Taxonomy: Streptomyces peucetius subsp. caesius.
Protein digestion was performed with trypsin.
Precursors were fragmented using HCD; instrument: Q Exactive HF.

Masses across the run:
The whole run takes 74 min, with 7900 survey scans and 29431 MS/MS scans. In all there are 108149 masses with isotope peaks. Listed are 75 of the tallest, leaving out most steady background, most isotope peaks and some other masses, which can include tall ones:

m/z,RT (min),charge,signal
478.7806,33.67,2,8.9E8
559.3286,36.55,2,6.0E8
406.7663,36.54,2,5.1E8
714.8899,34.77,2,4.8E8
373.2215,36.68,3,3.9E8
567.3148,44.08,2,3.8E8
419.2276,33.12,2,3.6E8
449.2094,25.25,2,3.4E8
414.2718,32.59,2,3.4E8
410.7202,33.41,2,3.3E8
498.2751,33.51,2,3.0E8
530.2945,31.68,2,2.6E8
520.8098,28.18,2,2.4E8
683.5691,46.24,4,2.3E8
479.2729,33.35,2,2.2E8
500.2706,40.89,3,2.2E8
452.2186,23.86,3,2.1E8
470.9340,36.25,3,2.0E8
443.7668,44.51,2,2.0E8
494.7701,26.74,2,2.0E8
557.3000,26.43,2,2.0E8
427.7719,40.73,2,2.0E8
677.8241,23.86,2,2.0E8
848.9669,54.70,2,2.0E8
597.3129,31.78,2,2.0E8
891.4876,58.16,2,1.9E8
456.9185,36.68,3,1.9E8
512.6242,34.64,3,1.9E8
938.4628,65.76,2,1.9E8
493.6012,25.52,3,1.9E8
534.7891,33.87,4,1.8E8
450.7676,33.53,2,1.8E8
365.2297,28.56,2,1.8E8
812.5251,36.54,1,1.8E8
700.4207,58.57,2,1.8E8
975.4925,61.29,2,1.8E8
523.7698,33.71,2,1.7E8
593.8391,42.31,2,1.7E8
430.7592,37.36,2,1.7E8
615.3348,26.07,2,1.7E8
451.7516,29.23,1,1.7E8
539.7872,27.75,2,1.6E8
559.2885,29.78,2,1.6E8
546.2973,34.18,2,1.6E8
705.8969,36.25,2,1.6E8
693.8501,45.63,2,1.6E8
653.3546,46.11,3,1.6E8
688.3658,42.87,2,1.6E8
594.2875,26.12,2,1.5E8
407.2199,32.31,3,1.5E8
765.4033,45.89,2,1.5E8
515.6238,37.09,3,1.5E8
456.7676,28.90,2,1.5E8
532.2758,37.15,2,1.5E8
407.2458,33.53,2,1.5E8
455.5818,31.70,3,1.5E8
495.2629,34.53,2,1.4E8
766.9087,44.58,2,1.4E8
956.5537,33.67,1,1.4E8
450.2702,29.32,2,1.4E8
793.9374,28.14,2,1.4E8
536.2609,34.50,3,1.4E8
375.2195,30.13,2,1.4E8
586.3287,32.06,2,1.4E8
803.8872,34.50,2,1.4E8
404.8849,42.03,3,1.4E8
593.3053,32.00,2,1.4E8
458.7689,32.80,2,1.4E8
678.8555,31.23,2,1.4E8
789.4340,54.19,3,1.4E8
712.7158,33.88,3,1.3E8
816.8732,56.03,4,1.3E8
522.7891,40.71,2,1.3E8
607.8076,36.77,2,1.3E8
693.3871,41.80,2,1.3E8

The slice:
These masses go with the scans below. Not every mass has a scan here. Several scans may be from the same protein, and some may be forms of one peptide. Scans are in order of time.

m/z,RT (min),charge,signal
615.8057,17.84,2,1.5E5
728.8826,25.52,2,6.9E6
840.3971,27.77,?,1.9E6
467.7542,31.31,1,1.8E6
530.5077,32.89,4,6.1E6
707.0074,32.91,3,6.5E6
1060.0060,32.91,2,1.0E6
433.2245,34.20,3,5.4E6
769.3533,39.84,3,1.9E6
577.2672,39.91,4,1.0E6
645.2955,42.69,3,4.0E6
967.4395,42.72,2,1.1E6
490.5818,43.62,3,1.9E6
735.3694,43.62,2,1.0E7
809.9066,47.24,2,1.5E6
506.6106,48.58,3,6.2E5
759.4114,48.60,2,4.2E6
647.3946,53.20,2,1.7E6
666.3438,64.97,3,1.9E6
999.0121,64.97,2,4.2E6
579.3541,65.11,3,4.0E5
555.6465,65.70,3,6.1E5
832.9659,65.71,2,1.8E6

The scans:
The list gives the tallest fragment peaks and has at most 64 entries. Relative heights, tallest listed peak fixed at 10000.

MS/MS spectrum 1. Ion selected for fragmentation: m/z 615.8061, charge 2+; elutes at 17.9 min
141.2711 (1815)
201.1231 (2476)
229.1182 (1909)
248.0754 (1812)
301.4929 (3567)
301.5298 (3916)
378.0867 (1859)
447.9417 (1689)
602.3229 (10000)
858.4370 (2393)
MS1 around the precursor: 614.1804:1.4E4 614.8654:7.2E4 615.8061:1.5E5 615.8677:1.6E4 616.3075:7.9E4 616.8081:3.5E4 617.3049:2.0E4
ID: LDSGGAQPSTAAR, 0.90
Explained peaks: 201.1231 [a(2)], 229.1182 [b(2)], 602.3229 [y(6)], 858.4370 [y(9)]

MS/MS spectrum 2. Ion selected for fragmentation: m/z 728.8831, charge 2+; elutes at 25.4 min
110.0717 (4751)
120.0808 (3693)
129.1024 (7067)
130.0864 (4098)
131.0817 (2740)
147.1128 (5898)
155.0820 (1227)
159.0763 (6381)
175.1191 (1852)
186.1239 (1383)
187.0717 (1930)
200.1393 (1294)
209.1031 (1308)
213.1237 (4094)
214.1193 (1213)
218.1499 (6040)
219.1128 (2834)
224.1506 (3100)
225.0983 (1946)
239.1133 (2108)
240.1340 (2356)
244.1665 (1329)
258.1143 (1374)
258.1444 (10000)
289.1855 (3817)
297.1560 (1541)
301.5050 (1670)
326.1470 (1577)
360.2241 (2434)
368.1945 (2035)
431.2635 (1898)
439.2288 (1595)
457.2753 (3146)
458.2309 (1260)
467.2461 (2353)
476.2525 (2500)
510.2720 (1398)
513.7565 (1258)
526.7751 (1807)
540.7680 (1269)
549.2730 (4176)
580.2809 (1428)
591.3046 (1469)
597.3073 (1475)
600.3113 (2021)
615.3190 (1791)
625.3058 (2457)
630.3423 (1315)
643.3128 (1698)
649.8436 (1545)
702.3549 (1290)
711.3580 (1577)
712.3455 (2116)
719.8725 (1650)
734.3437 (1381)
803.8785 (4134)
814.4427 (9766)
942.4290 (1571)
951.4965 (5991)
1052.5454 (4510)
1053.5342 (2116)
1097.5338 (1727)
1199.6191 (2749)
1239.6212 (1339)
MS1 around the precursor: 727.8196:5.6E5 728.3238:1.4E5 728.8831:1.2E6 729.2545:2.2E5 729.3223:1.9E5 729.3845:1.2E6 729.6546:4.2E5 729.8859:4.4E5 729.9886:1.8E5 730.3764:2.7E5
ID: none found

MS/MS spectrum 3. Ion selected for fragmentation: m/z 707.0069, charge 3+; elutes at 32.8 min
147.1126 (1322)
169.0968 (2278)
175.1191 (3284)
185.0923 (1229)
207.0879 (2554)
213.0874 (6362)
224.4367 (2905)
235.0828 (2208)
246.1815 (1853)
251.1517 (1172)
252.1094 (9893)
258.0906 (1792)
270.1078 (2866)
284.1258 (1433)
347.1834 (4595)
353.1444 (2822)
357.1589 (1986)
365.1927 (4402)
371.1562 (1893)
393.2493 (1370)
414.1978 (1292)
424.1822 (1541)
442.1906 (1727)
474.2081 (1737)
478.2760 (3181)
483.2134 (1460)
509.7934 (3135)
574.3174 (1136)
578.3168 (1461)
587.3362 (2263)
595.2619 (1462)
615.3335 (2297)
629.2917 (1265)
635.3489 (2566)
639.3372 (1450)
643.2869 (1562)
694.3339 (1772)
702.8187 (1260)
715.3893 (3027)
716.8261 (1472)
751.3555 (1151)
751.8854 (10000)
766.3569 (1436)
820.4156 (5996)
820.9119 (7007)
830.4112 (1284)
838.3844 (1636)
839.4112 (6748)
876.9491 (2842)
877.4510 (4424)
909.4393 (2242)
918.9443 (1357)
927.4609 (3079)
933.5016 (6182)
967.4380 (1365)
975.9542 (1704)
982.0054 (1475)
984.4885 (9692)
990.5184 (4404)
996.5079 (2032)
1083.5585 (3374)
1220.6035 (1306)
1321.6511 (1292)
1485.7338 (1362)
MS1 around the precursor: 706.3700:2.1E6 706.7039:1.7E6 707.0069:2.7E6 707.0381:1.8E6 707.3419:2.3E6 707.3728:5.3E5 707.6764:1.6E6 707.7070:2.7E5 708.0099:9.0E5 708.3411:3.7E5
ID: APDGTPC(cam)VTHVGPDGAGHFVK, 0.99
Protein: 6-phosphogluconate dehydrogenase, decarboxylating (gndA, A0ABY6IFW0)
Explained peaks: 147.1126 [y(1)], 169.0968 [b(2)], 246.1815 [y(2)], 270.1078 [int(PDG)], 284.1258 [b(3)], 357.1589 [int(PC(cam)V)], 371.1562 [int(PDGT)], 393.2493 [y(3)], 414.1978 [a(5)], 424.1822 [b(5)-H2O], 442.1906 [b(5)], 587.3362 [y(5)], 595.2619 [int(PC(cam)VTH)], 694.3339 [int(PC(cam)VTHV)], 702.8187 [b(14)^2], 715.3893 [y(7)], 830.4112 [y(8)], 839.4112 [y(16)^2], 909.4393 [y(18)-H2O^2], 927.4609 [y(9)], 967.4380 [y(19)-NH3^2], 975.9542 [y(19)^2], 984.4885 [y(10)], 1083.5585 [y(11)], 1220.6035 [y(12)], 1321.6511 [y(13)]
Probable co-eluting peptide: HNLLHPEEEQRVPYVTR (3+, m/z 706.37): 175.1191 [y(1)], 252.1094 [b(2)], 365.1927 [b(3)], 478.2760 [b(4)], 615.3335 [b(5)], 635.3489 [y(5)]

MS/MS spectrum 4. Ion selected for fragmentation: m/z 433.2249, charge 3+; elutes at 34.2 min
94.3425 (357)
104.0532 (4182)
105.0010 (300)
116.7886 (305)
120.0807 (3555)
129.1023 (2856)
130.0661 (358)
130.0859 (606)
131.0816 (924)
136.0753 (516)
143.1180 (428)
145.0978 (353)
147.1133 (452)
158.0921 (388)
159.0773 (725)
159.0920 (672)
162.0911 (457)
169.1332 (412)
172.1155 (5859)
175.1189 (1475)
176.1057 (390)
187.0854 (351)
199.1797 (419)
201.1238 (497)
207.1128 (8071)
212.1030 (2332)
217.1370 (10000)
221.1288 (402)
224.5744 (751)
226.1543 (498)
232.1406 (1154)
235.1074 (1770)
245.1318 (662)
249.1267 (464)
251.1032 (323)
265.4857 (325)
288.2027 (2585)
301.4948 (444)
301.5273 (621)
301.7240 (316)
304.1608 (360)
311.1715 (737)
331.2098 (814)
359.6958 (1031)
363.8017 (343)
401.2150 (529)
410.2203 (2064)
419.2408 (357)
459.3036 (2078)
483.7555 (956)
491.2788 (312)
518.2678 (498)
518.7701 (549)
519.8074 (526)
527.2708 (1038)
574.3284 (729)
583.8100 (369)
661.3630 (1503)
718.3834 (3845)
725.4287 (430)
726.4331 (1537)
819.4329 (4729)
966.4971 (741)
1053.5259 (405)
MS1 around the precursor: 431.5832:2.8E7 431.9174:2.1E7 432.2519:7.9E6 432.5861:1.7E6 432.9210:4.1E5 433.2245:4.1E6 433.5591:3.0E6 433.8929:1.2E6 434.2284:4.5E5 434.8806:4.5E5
ID: MISFTGSDKVGR, 0.99
Explained peaks: 104.0532 [Imm-M], 120.0807 [Imm-F], 131.0816 [int(TG-CO)], 158.0921 [y(1)-NH3], 159.0773 [int(TG)], 175.1189 [y(1)], 201.1238 [int(IS)], 207.1128 [int(SF-CO)], 217.1370 [a(2)], 232.1406 [y(2)], 235.1074 [int(SF)], 245.1318 [b(2)], 331.2098 [y(3)], 359.6958 [y(7)^2], 401.2150 [y(8)-H2O^2], 410.2203 [y(8)^2], 459.3036 [y(4)], 483.7555 [y(9)^2], 518.2678 [y(10)-H2O^2], 518.7701 [y(10)-H2O^2 isotope], 527.2708 [y(10)^2], 574.3284 [y(5)], 583.8100 [y(11)^2], 661.3630 [y(6)], 718.3834 [y(7)], 819.4329 [y(8)], 966.4971 [y(9)], 1053.5259 [y(10)]

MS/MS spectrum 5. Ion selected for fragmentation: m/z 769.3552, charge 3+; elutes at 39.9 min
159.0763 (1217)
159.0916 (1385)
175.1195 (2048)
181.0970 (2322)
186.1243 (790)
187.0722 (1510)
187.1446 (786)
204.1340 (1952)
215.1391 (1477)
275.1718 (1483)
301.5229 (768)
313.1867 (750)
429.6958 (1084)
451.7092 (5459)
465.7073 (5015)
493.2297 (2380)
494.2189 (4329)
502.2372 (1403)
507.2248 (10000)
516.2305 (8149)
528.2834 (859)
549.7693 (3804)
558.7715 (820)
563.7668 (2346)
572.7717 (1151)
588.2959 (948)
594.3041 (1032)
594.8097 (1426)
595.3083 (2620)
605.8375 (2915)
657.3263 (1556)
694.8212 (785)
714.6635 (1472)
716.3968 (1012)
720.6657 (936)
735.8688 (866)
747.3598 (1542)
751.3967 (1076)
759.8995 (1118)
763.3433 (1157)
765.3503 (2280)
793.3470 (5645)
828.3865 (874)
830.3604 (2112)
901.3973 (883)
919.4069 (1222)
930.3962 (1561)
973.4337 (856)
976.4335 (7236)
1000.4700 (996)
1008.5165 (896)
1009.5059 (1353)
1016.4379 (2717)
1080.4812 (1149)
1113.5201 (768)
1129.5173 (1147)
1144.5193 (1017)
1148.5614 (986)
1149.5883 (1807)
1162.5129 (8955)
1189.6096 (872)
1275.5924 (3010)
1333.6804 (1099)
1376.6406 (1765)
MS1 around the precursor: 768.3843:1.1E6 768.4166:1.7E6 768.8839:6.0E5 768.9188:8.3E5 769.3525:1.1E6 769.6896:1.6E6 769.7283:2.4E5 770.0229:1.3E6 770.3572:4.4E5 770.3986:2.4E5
ID: TDREGSFHTLWGGDRTEVDAG, 0.90
Protein: 6-phosphogluconate dehydrogenase, decarboxylating (gndA, A0ABY6IFW0)
Explained peaks: 159.0763 [int(EG-CO)], 159.0916 [Imm-W], 187.0722 [int(EG)], 187.1446 [int(TL-CO)], 215.1391 [int(TL)], 465.7073 [b(8)^2], 507.2248 [b(9)-H2O^2], 516.2305 [b(9)^2], 563.7668 [b(10)-H2O^2], 572.7717 [b(10)^2], 747.3598 [y(7)], 763.3433 [parent-H2O^3], 765.3503 [a(7)], 793.3470 [b(7)], 901.3973 [y(9)-H2O], 919.4069 [y(9)], 930.3962 [b(8)], 973.4337 [b(17)^2], 976.4335 [y(10)], 1080.4812 [b(19)^2], 1144.5193 [b(10)], 1162.5129 [y(11)], 1275.5924 [y(12)], 1376.6406 [y(13)]

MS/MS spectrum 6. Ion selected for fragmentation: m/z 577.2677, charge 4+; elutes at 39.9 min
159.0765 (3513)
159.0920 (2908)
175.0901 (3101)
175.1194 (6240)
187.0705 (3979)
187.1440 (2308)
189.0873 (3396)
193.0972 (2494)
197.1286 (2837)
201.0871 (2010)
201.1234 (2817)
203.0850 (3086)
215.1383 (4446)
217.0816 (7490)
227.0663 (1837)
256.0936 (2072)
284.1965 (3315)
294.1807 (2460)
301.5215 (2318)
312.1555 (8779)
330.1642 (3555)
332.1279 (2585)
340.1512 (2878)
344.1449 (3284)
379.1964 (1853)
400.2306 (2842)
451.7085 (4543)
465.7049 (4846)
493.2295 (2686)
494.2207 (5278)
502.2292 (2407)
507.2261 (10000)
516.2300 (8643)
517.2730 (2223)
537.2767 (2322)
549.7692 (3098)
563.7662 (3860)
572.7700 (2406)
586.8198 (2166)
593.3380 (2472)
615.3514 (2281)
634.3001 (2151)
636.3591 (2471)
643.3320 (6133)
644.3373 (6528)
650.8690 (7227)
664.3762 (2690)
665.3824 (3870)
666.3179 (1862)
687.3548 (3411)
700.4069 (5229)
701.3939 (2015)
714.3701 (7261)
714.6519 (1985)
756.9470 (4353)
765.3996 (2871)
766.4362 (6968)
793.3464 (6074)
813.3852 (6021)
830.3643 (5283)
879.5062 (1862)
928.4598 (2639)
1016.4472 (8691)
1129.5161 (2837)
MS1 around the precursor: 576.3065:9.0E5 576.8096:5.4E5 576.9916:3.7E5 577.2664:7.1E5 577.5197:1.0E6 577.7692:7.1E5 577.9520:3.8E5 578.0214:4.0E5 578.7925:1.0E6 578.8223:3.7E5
The same neutral mass as scan 5, in a different charge state and at about the same time. Shared peaks include scan 5's b(7), b(8)^2, b(9)^2 and b(10)^2.
ID: TDREGSFHTLWGGDRTEVDAG, 0.90
Protein: 6-phosphogluconate dehydrogenase, decarboxylating (gndA, A0ABY6IFW0)
Explained peaks: 159.0920 [Imm-W], 189.0873 [a(2)], 217.0816 [b(2)], 312.1555 [int(TEV-H2O)], 330.1642 [int(TEV)], 344.1449 [int(EVD)], 465.7049 [b(8)^2], 502.2292 [b(4)], 507.2261 [b(9)-H2O^2], 516.2300 [b(9)^2], 563.7662 [b(10)-H2O^2], 572.7700 [b(10)^2], 793.3464 [b(7)]

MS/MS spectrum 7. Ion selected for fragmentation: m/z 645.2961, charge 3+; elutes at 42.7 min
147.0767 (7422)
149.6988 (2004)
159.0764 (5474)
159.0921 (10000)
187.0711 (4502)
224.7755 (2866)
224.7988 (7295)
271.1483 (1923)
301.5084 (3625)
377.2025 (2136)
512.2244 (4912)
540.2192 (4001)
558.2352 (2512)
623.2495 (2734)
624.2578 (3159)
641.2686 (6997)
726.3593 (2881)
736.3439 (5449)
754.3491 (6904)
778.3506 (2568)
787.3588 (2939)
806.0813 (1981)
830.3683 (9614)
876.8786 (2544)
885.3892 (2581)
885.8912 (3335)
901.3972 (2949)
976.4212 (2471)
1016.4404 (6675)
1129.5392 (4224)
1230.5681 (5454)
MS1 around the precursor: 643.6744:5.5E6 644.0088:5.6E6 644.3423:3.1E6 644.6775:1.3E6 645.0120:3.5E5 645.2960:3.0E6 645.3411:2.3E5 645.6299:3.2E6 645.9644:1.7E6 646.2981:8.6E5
ID: EGSFHTLWGGDRTEVDAG, 0.90
Protein: 6-phosphogluconate dehydrogenase, decarboxylating (gndA, A0ABY6IFW0)
Explained peaks: 147.0767 [y(2)], 159.0764 [a(2)], 159.0921 [Imm-W], 187.0711 [b(2)], 540.2192 [b(5)-H2O], 558.2352 [b(5)], 641.2686 [b(6)-H2O], 754.3491 [b(7)-H2O], 778.3506 [b(14)-H2O^2], 787.3588 [b(14)^2], 885.3892 [b(16)-H2O^2], 885.8912 [b(16)-NH3^2], 901.3972 [y(9)-H2O], 976.4212 [y(10)]

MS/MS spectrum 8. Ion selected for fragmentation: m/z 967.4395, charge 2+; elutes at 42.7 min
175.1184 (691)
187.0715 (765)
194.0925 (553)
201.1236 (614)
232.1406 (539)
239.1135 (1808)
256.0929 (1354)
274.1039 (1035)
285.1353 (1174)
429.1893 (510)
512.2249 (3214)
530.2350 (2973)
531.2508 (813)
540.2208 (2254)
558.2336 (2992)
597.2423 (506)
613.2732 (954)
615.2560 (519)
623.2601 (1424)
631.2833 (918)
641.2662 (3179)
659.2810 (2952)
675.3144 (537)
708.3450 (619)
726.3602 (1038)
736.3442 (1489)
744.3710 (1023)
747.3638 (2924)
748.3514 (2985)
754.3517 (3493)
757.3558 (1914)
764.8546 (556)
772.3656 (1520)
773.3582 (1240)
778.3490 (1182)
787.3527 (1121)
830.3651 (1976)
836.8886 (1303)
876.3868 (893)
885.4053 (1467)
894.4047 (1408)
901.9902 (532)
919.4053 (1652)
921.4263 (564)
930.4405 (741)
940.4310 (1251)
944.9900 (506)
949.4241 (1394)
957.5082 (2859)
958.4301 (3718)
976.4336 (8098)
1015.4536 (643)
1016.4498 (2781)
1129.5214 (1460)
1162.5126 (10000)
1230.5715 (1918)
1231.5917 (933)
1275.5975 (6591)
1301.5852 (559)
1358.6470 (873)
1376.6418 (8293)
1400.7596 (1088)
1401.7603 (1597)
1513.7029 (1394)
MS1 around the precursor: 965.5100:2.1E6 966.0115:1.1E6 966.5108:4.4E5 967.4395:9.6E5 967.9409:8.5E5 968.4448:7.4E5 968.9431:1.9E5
Same neutral mass as scan 7, at another charge and at about the same time. Shared peaks include scan 7's b(2), b(5), b(14)^2 and y(10).
ID: EGSFHTLWGGDRTEVDAG, 0.99
Protein: 6-phosphogluconate dehydrogenase, decarboxylating (gndA, A0ABY6IFW0)
Explained peaks: 187.0715 [b(2)], 239.1135 [int(HT)], 256.0929 [b(3)-H2O], 274.1039 [b(3)], 285.1353 [int(FH)], 429.1893 [int(GSFH)], 530.2350 [a(5)], 540.2208 [b(5)-H2O], 558.2336 [b(5)], 631.2833 [a(6)], 641.2662 [b(6)-H2O], 659.2810 [b(6)], 744.3710 [a(7)], 747.3638 [y(7)], 748.3514 [y(14)-H2O^2], 754.3517 [b(7)-H2O], 757.3558 [y(14)^2], 772.3656 [b(7)], 778.3490 [b(14)-H2O^2], 787.3527 [b(14)^2], 836.8886 [b(15)^2], 885.4053 [b(16)-H2O^2], 894.4047 [b(16)^2], 919.4053 [y(9)], 940.4310 [b(8)-H2O], 976.4336 [y(10)], 1015.4536 [b(9)], 1162.5126 [y(11)], 1275.5975 [y(12)], 1358.6470 [y(13)-H2O], 1376.6418 [y(13)], 1513.7029 [y(14)]

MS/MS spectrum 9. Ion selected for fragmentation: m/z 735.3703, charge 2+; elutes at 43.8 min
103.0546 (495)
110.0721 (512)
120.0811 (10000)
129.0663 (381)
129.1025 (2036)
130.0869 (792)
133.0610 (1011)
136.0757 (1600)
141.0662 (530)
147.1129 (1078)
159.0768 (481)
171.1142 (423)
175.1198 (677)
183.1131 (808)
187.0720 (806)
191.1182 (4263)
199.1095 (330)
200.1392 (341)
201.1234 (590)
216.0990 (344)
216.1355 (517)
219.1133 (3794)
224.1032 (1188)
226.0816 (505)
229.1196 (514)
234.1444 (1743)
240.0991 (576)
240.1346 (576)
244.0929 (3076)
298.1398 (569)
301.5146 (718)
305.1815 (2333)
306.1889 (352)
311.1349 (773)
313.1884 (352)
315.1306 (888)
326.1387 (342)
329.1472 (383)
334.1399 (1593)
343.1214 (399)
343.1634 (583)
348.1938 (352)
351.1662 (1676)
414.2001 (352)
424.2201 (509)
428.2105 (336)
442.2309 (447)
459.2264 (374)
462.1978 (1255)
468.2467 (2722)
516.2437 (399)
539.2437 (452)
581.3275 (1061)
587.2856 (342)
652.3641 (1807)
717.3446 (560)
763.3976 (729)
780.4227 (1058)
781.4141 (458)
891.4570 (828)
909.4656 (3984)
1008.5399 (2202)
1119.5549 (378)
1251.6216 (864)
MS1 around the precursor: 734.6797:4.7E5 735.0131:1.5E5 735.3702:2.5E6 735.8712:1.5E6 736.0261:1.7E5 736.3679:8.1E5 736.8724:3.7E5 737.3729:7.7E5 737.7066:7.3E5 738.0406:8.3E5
ID: FADQVEQALYASK, 0.99
Protein: 6-phosphogluconate dehydrogenase, decarboxylating (gndA, A0ABY6IFW0)
Explained peaks: 120.0811 [Imm-F], 129.1025 [y(1)-H2O], 130.0869 [y(1)-NH3], 136.0757 [Imm-Y], 141.0662 [int(AS-H2O)], 147.1129 [y(1)], 159.0768 [int(AS)], 187.0720 [int(AD)], 191.1182 [a(2)], 201.1234 [int(VE-CO)], 216.0990 [int(DQ-CO)], 216.1355 [y(2)-H2O], 219.1133 [b(2)], 229.1196 [int(VE)], 234.1444 [y(2)], 244.0929 [int(DQ)], 305.1815 [y(3)], 311.1349 [int(EQA-H2O)], 313.1884 [int(QAL)], 315.1306 [int(ADQ)], 329.1472 [int(EQA)], 334.1399 [b(3)], 343.1634 [int(DQV)], 348.1938 [int(ALY)], 414.2001 [int(ADQV)], 428.2105 [int(VEQA)], 442.2309 [int(EQAL)], 462.1978 [b(4)], 468.2467 [y(4)], 581.3275 [y(5)], 652.3641 [y(6)], 763.3976 [y(7)-NH3], 780.4227 [y(7)], 891.4570 [y(8)-H2O], 909.4656 [y(8)], 1008.5399 [y(9)], 1119.5549 [y(10)-NH3], 1251.6216 [y(11)]

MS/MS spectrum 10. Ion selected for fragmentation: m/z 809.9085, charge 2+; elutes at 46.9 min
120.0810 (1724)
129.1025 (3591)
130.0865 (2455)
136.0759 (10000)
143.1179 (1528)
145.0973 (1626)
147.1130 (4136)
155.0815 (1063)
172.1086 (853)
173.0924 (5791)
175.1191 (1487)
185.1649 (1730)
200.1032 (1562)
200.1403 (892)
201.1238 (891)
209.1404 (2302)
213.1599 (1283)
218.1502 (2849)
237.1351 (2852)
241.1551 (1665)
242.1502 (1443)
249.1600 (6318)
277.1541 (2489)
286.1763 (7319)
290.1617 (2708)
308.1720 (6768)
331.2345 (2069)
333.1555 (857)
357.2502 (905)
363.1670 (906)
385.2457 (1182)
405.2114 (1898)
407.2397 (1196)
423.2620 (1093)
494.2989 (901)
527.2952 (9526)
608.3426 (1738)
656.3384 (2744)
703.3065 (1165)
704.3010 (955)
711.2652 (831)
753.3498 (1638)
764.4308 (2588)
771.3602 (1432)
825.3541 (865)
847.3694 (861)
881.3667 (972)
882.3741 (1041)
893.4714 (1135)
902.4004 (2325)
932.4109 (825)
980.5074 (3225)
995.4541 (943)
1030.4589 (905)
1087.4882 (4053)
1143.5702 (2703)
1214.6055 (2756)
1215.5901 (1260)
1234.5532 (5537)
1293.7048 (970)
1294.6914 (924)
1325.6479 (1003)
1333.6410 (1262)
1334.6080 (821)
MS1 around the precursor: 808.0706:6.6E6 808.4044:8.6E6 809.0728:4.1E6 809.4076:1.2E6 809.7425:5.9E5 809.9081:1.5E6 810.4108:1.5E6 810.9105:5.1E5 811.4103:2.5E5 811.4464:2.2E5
ID: YLQAYSEGVNAYLK, 0.99
Explained peaks: 129.1025 [y(1)-H2O], 130.0865 [y(1)-NH3], 136.0759 [Imm-Y], 147.1130 [y(1)], 249.1600 [a(2)], 277.1541 [b(2)], 363.1670 [int(QAY)], 405.2114 [b(3)], 423.2620 [y(3)], 494.2989 [y(4)], 608.3426 [y(5)], 764.4308 [y(7)], 893.4714 [y(8)], 980.5074 [y(9)], 1143.5702 [y(10)], 1214.6055 [y(11)], 1325.6479 [y(12)-NH3]

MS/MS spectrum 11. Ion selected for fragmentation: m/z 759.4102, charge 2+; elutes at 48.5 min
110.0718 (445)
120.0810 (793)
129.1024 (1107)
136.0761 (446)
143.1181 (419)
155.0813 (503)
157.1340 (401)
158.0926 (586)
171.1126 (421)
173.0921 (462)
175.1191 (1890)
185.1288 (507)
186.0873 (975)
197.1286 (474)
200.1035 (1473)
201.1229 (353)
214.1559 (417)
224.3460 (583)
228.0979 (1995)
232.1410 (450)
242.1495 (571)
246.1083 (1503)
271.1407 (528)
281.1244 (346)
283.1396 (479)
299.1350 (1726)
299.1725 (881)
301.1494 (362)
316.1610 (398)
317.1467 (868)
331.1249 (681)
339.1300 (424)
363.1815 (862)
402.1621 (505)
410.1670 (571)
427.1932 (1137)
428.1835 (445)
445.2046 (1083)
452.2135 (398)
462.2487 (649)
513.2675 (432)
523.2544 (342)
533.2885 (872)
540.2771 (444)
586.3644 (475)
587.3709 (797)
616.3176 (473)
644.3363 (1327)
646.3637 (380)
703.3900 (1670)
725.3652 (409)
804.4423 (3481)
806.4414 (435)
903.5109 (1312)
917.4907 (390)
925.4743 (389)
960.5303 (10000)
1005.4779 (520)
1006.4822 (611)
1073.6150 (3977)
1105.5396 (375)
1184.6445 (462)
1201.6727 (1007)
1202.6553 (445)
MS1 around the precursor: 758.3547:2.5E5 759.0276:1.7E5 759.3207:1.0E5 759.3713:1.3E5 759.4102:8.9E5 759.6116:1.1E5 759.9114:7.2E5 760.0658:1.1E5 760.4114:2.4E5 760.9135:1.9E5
ID: SGTAQIGVTGLAVMGR, 0.99
Protein: 6-phosphogluconate dehydrogenase, decarboxylating (gndA, A0ABY6IFW0)
Explained peaks: 143.1181 [int(IG-CO)], 155.0813 [int(TA-H2O)], 157.1340 [int(LA-CO)], 158.0926 [y(1)-NH3], 171.1126 [int(IG)], 173.0921 [int(TA)], 175.1191 [y(1)], 185.1288 [int(LA)], 200.1035 [int(AQ)], 201.1229 [int(VT)], 214.1559 [int(QI-CO)], 228.0979 [b(3)-H2O], 232.1410 [y(2)], 242.1495 [int(QI)], 246.1083 [b(3)], 283.1396 [int(TAQ-H2O)], 299.1350 [b(4)-H2O], 299.1725 [int(QIG)], 301.1494 [int(TAQ)], 317.1467 [b(4)], 363.1815 [y(3)], 427.1932 [b(5)-H2O], 428.1835 [b(5)-NH3], 445.2046 [b(5)], 462.2487 [y(4)], 533.2885 [y(5)], 540.2771 [b(6)-H2O], 646.3637 [y(6)], 703.3900 [y(7)], 804.4423 [y(8)], 903.5109 [y(9)], 960.5303 [y(10)], 1073.6150 [y(11)], 1184.6445 [y(12)-NH3], 1201.6727 [y(12)]

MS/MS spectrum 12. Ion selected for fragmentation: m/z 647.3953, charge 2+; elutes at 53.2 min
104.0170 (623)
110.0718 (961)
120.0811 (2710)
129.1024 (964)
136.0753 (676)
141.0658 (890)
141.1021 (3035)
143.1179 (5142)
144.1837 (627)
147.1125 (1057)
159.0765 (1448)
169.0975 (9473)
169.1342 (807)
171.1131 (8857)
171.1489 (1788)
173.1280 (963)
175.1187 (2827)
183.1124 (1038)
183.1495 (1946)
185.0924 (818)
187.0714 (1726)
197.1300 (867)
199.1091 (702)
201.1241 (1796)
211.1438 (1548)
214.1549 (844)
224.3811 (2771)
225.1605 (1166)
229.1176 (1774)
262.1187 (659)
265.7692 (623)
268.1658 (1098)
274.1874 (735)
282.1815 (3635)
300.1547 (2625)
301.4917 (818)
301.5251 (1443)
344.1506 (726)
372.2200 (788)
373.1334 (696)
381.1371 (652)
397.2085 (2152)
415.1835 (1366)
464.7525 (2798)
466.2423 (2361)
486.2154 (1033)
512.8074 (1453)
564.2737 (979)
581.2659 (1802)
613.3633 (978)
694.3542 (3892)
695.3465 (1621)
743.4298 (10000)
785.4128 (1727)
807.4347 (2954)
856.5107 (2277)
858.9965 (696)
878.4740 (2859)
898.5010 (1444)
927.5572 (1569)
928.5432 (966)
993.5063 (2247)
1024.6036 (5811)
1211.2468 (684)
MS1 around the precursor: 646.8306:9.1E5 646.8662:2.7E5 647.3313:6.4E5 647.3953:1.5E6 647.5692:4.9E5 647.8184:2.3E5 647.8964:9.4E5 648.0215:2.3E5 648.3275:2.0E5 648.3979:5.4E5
ID: AVVPALPLADTVK, 0.99
Protein: 2-C-methyl-D-erythritol 4-phosphate cytidylyltransferase (ispD, A0ABY6I7I3)
Explained peaks: 129.1024 [y(1)-H2O], 143.1179 [a(2)], 147.1125 [y(1)], 171.1131 [b(2)], 268.1658 [int(VPA)], 282.1815 [int(PAL)], 372.2200 [y(7)^2], 397.2085 [int(PLAD)], 512.8074 [y(10)^2], 743.4298 [y(7)], 856.5107 [y(8)], 927.5572 [y(9)], 1024.6036 [y(10)]
Probable co-eluting peptide: ADIDAILDQYR (2+, m/z 646.83): 175.1187 [y(1)], 187.0714 [b(2)], 300.1547 [b(3)], 415.1835 [b(4)], 466.2423 [y(3)], 581.2659 [y(4)], 694.3542 [y(5)], 807.4347 [y(6)], 878.4740 [y(7)], 993.5063 [y(8)]

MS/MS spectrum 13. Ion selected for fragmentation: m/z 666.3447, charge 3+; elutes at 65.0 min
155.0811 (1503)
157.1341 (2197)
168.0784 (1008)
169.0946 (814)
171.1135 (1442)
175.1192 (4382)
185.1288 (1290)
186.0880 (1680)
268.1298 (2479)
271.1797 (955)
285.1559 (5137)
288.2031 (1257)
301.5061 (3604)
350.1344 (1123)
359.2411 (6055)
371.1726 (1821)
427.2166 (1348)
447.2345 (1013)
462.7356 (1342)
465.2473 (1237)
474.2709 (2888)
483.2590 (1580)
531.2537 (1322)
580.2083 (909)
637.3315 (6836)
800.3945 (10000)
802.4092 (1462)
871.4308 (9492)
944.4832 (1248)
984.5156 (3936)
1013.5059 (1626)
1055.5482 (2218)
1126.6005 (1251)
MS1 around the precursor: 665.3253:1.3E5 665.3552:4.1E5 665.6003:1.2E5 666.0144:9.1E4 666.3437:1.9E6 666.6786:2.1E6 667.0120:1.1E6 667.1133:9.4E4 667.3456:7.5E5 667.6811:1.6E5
ID: QGVPTPGFSAALAYYDALR, 0.99
Protein: 6-phosphogluconate dehydrogenase, decarboxylating (gndA, A0ABY6IFW0)
Explained peaks: 155.0811 [int(PG)], 157.1341 [int(AL-CO)], 168.0784 [b(2)-H2O], 175.1192 [y(1)], 185.1288 [int(AL)], 186.0880 [b(2)], 268.1298 [b(3)-NH3], 271.1797 [y(2)-NH3], 285.1559 [b(3)], 288.2031 [y(2)], 350.1344 [int(YDA)], 359.2411 [y(3)], 427.2166 [y(7)-H2O^2], 465.2473 [b(5)-H2O], 474.2709 [y(4)], 483.2590 [b(5)], 531.2537 [int(PGFSAA)], 637.3315 [b(7)], 800.3945 [y(6)], 871.4308 [b(9)], 984.5156 [y(8)], 1013.5059 [b(11)], 1055.5482 [y(9)], 1126.6005 [b(12)]

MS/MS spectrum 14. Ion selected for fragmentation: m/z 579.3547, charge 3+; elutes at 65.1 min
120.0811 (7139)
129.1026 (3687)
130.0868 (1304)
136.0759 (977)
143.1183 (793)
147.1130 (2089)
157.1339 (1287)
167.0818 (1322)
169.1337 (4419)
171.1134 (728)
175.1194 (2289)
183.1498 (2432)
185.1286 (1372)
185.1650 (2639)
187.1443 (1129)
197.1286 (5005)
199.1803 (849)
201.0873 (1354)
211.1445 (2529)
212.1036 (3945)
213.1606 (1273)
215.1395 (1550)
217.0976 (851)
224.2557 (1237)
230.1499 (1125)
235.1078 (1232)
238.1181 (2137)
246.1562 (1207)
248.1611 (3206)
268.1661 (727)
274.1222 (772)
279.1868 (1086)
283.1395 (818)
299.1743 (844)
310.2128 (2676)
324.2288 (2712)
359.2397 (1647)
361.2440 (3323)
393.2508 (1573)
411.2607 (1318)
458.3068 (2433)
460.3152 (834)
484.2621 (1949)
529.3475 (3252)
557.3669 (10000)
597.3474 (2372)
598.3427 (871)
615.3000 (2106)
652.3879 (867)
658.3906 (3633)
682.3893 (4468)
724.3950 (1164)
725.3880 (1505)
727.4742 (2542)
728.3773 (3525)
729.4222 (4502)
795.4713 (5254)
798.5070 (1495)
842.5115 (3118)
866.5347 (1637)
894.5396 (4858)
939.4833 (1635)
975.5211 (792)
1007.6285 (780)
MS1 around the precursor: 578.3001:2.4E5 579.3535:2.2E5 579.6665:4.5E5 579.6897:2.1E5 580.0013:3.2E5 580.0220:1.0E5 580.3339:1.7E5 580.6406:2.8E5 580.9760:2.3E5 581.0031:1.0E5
ID: VTRPLDLVLAEAVLAR, 0.99
Protein: 2-C-methyl-D-erythritol 4-phosphate cytidylyltransferase (ispD, A0ABY6I7I3)
Explained peaks: 175.1194 [y(1)], 246.1562 [y(2)], 359.2397 [y(3)], 458.3068 [y(4)], 529.3475 [y(5)], 658.3906 [y(6)], 682.3893 [b(6)], 729.4222 [y(7)], 795.4713 [b(7)], 842.5115 [y(8)], 894.5396 [b(8)], 1007.6285 [b(9)]

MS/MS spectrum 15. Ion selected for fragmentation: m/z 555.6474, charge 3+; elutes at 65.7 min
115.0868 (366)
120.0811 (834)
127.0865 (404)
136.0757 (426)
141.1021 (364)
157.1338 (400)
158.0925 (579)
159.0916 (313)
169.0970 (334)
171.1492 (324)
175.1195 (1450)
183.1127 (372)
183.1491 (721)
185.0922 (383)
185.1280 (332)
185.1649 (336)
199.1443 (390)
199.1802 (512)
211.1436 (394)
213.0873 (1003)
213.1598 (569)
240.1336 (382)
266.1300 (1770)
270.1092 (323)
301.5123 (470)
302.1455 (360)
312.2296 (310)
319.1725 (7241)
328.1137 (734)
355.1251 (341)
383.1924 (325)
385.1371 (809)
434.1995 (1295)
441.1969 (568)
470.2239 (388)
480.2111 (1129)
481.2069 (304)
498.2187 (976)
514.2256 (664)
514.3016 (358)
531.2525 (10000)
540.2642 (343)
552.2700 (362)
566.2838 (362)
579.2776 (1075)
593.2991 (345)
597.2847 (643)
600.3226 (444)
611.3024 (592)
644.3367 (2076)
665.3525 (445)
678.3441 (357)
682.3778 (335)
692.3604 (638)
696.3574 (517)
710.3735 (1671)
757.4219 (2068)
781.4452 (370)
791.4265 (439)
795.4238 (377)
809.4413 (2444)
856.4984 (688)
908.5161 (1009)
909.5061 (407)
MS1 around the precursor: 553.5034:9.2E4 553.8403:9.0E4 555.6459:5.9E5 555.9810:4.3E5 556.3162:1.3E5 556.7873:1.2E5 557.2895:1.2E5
ID: LGPDDIVVVLLPDSGR, 0.99
Explained peaks: 158.0925 [y(1)-NH3], 171.1492 [int(VV-CO)], 175.1195 [y(1)], 183.1491 [int(LP-CO)], 185.0922 [int(PD-CO)], 185.1649 [int(IV-CO)], 199.1443 [int(VV)], 211.1436 [int(LP)], 213.0873 [int(PD)], 213.1598 [int(IV)], 266.1300 [y(5)^2], 270.1092 [int(GPD)], 302.1455 [y(3)-NH3], 312.2296 [int(IVV)], 319.1725 [y(3)], 328.1137 [int(PDD)], 383.1924 [b(4)], 385.1371 [int(GPDD)], 434.1995 [y(4)], 441.1969 [int(PDDI)], 470.2239 [a(5)], 480.2111 [b(5)-H2O], 498.2187 [b(5)], 514.2256 [y(5)-NH3], 531.2525 [y(5)], 540.2642 [int(PDDIV)], 593.2991 [b(6)-H2O], 611.3024 [b(6)], 644.3367 [y(6)], 682.3778 [a(7)], 692.3604 [b(7)-H2O], 710.3735 [b(7)], 757.4219 [y(7)], 781.4452 [a(8)], 791.4265 [b(8)-H2O], 809.4413 [b(8)], 908.5161 [b(9)]

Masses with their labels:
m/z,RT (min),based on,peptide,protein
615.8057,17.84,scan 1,LDSGGAQPSTAAR,-
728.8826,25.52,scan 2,unlabelled,-
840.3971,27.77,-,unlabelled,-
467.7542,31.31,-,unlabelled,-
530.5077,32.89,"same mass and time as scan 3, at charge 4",APDGTPC(cam)VTHVGPDGAGHFVK,gndA
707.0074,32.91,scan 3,APDGTPC(cam)VTHVGPDGAGHFVK,gndA
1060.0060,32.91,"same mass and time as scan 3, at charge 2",APDGTPC(cam)VTHVGPDGAGHFVK,gndA
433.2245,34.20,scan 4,MISFTGSDKVGR,-
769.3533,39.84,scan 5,TDREGSFHTLWGGDRTEVDAG,gndA
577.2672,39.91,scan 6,TDREGSFHTLWGGDRTEVDAG,gndA
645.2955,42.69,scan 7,EGSFHTLWGGDRTEVDAG,gndA
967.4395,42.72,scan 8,EGSFHTLWGGDRTEVDAG,gndA
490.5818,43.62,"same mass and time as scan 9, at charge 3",FADQVEQALYASK,gndA
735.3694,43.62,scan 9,FADQVEQALYASK,gndA
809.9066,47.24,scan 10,YLQAYSEGVNAYLK,-
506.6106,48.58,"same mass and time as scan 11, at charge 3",SGTAQIGVTGLAVMGR,gndA
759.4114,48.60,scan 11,SGTAQIGVTGLAVMGR,gndA
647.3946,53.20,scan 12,AVVPALPLADTVK,ispD
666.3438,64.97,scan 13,QGVPTPGFSAALAYYDALR,gndA
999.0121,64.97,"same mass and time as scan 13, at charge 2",QGVPTPGFSAALAYYDALR,gndA
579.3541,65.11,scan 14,VTRPLDLVLAEAVLAR,ispD
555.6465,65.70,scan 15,LGPDDIVVVLLPDSGR,-
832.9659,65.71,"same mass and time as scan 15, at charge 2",LGPDDIVVVLLPDSGR,-

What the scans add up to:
- Scans 3, 5, 6, 7, 8, 9, 11 and 13: 6 peptides of 6-phosphogluconate dehydrogenase, decarboxylating (gndA, A0ABY6IFW0). These scans cover residues 2-17, 165-185, 321-333, 418-436 and 460-480 of its 480 residues.
- Scans 12 and 14: 2 peptides of 2-C-methyl-D-erythritol 4-phosphate cytidylyltransferase (ispD, A0ABY6I7I3). These scans cover residues 138-150 and 223-238 of its 245 residues.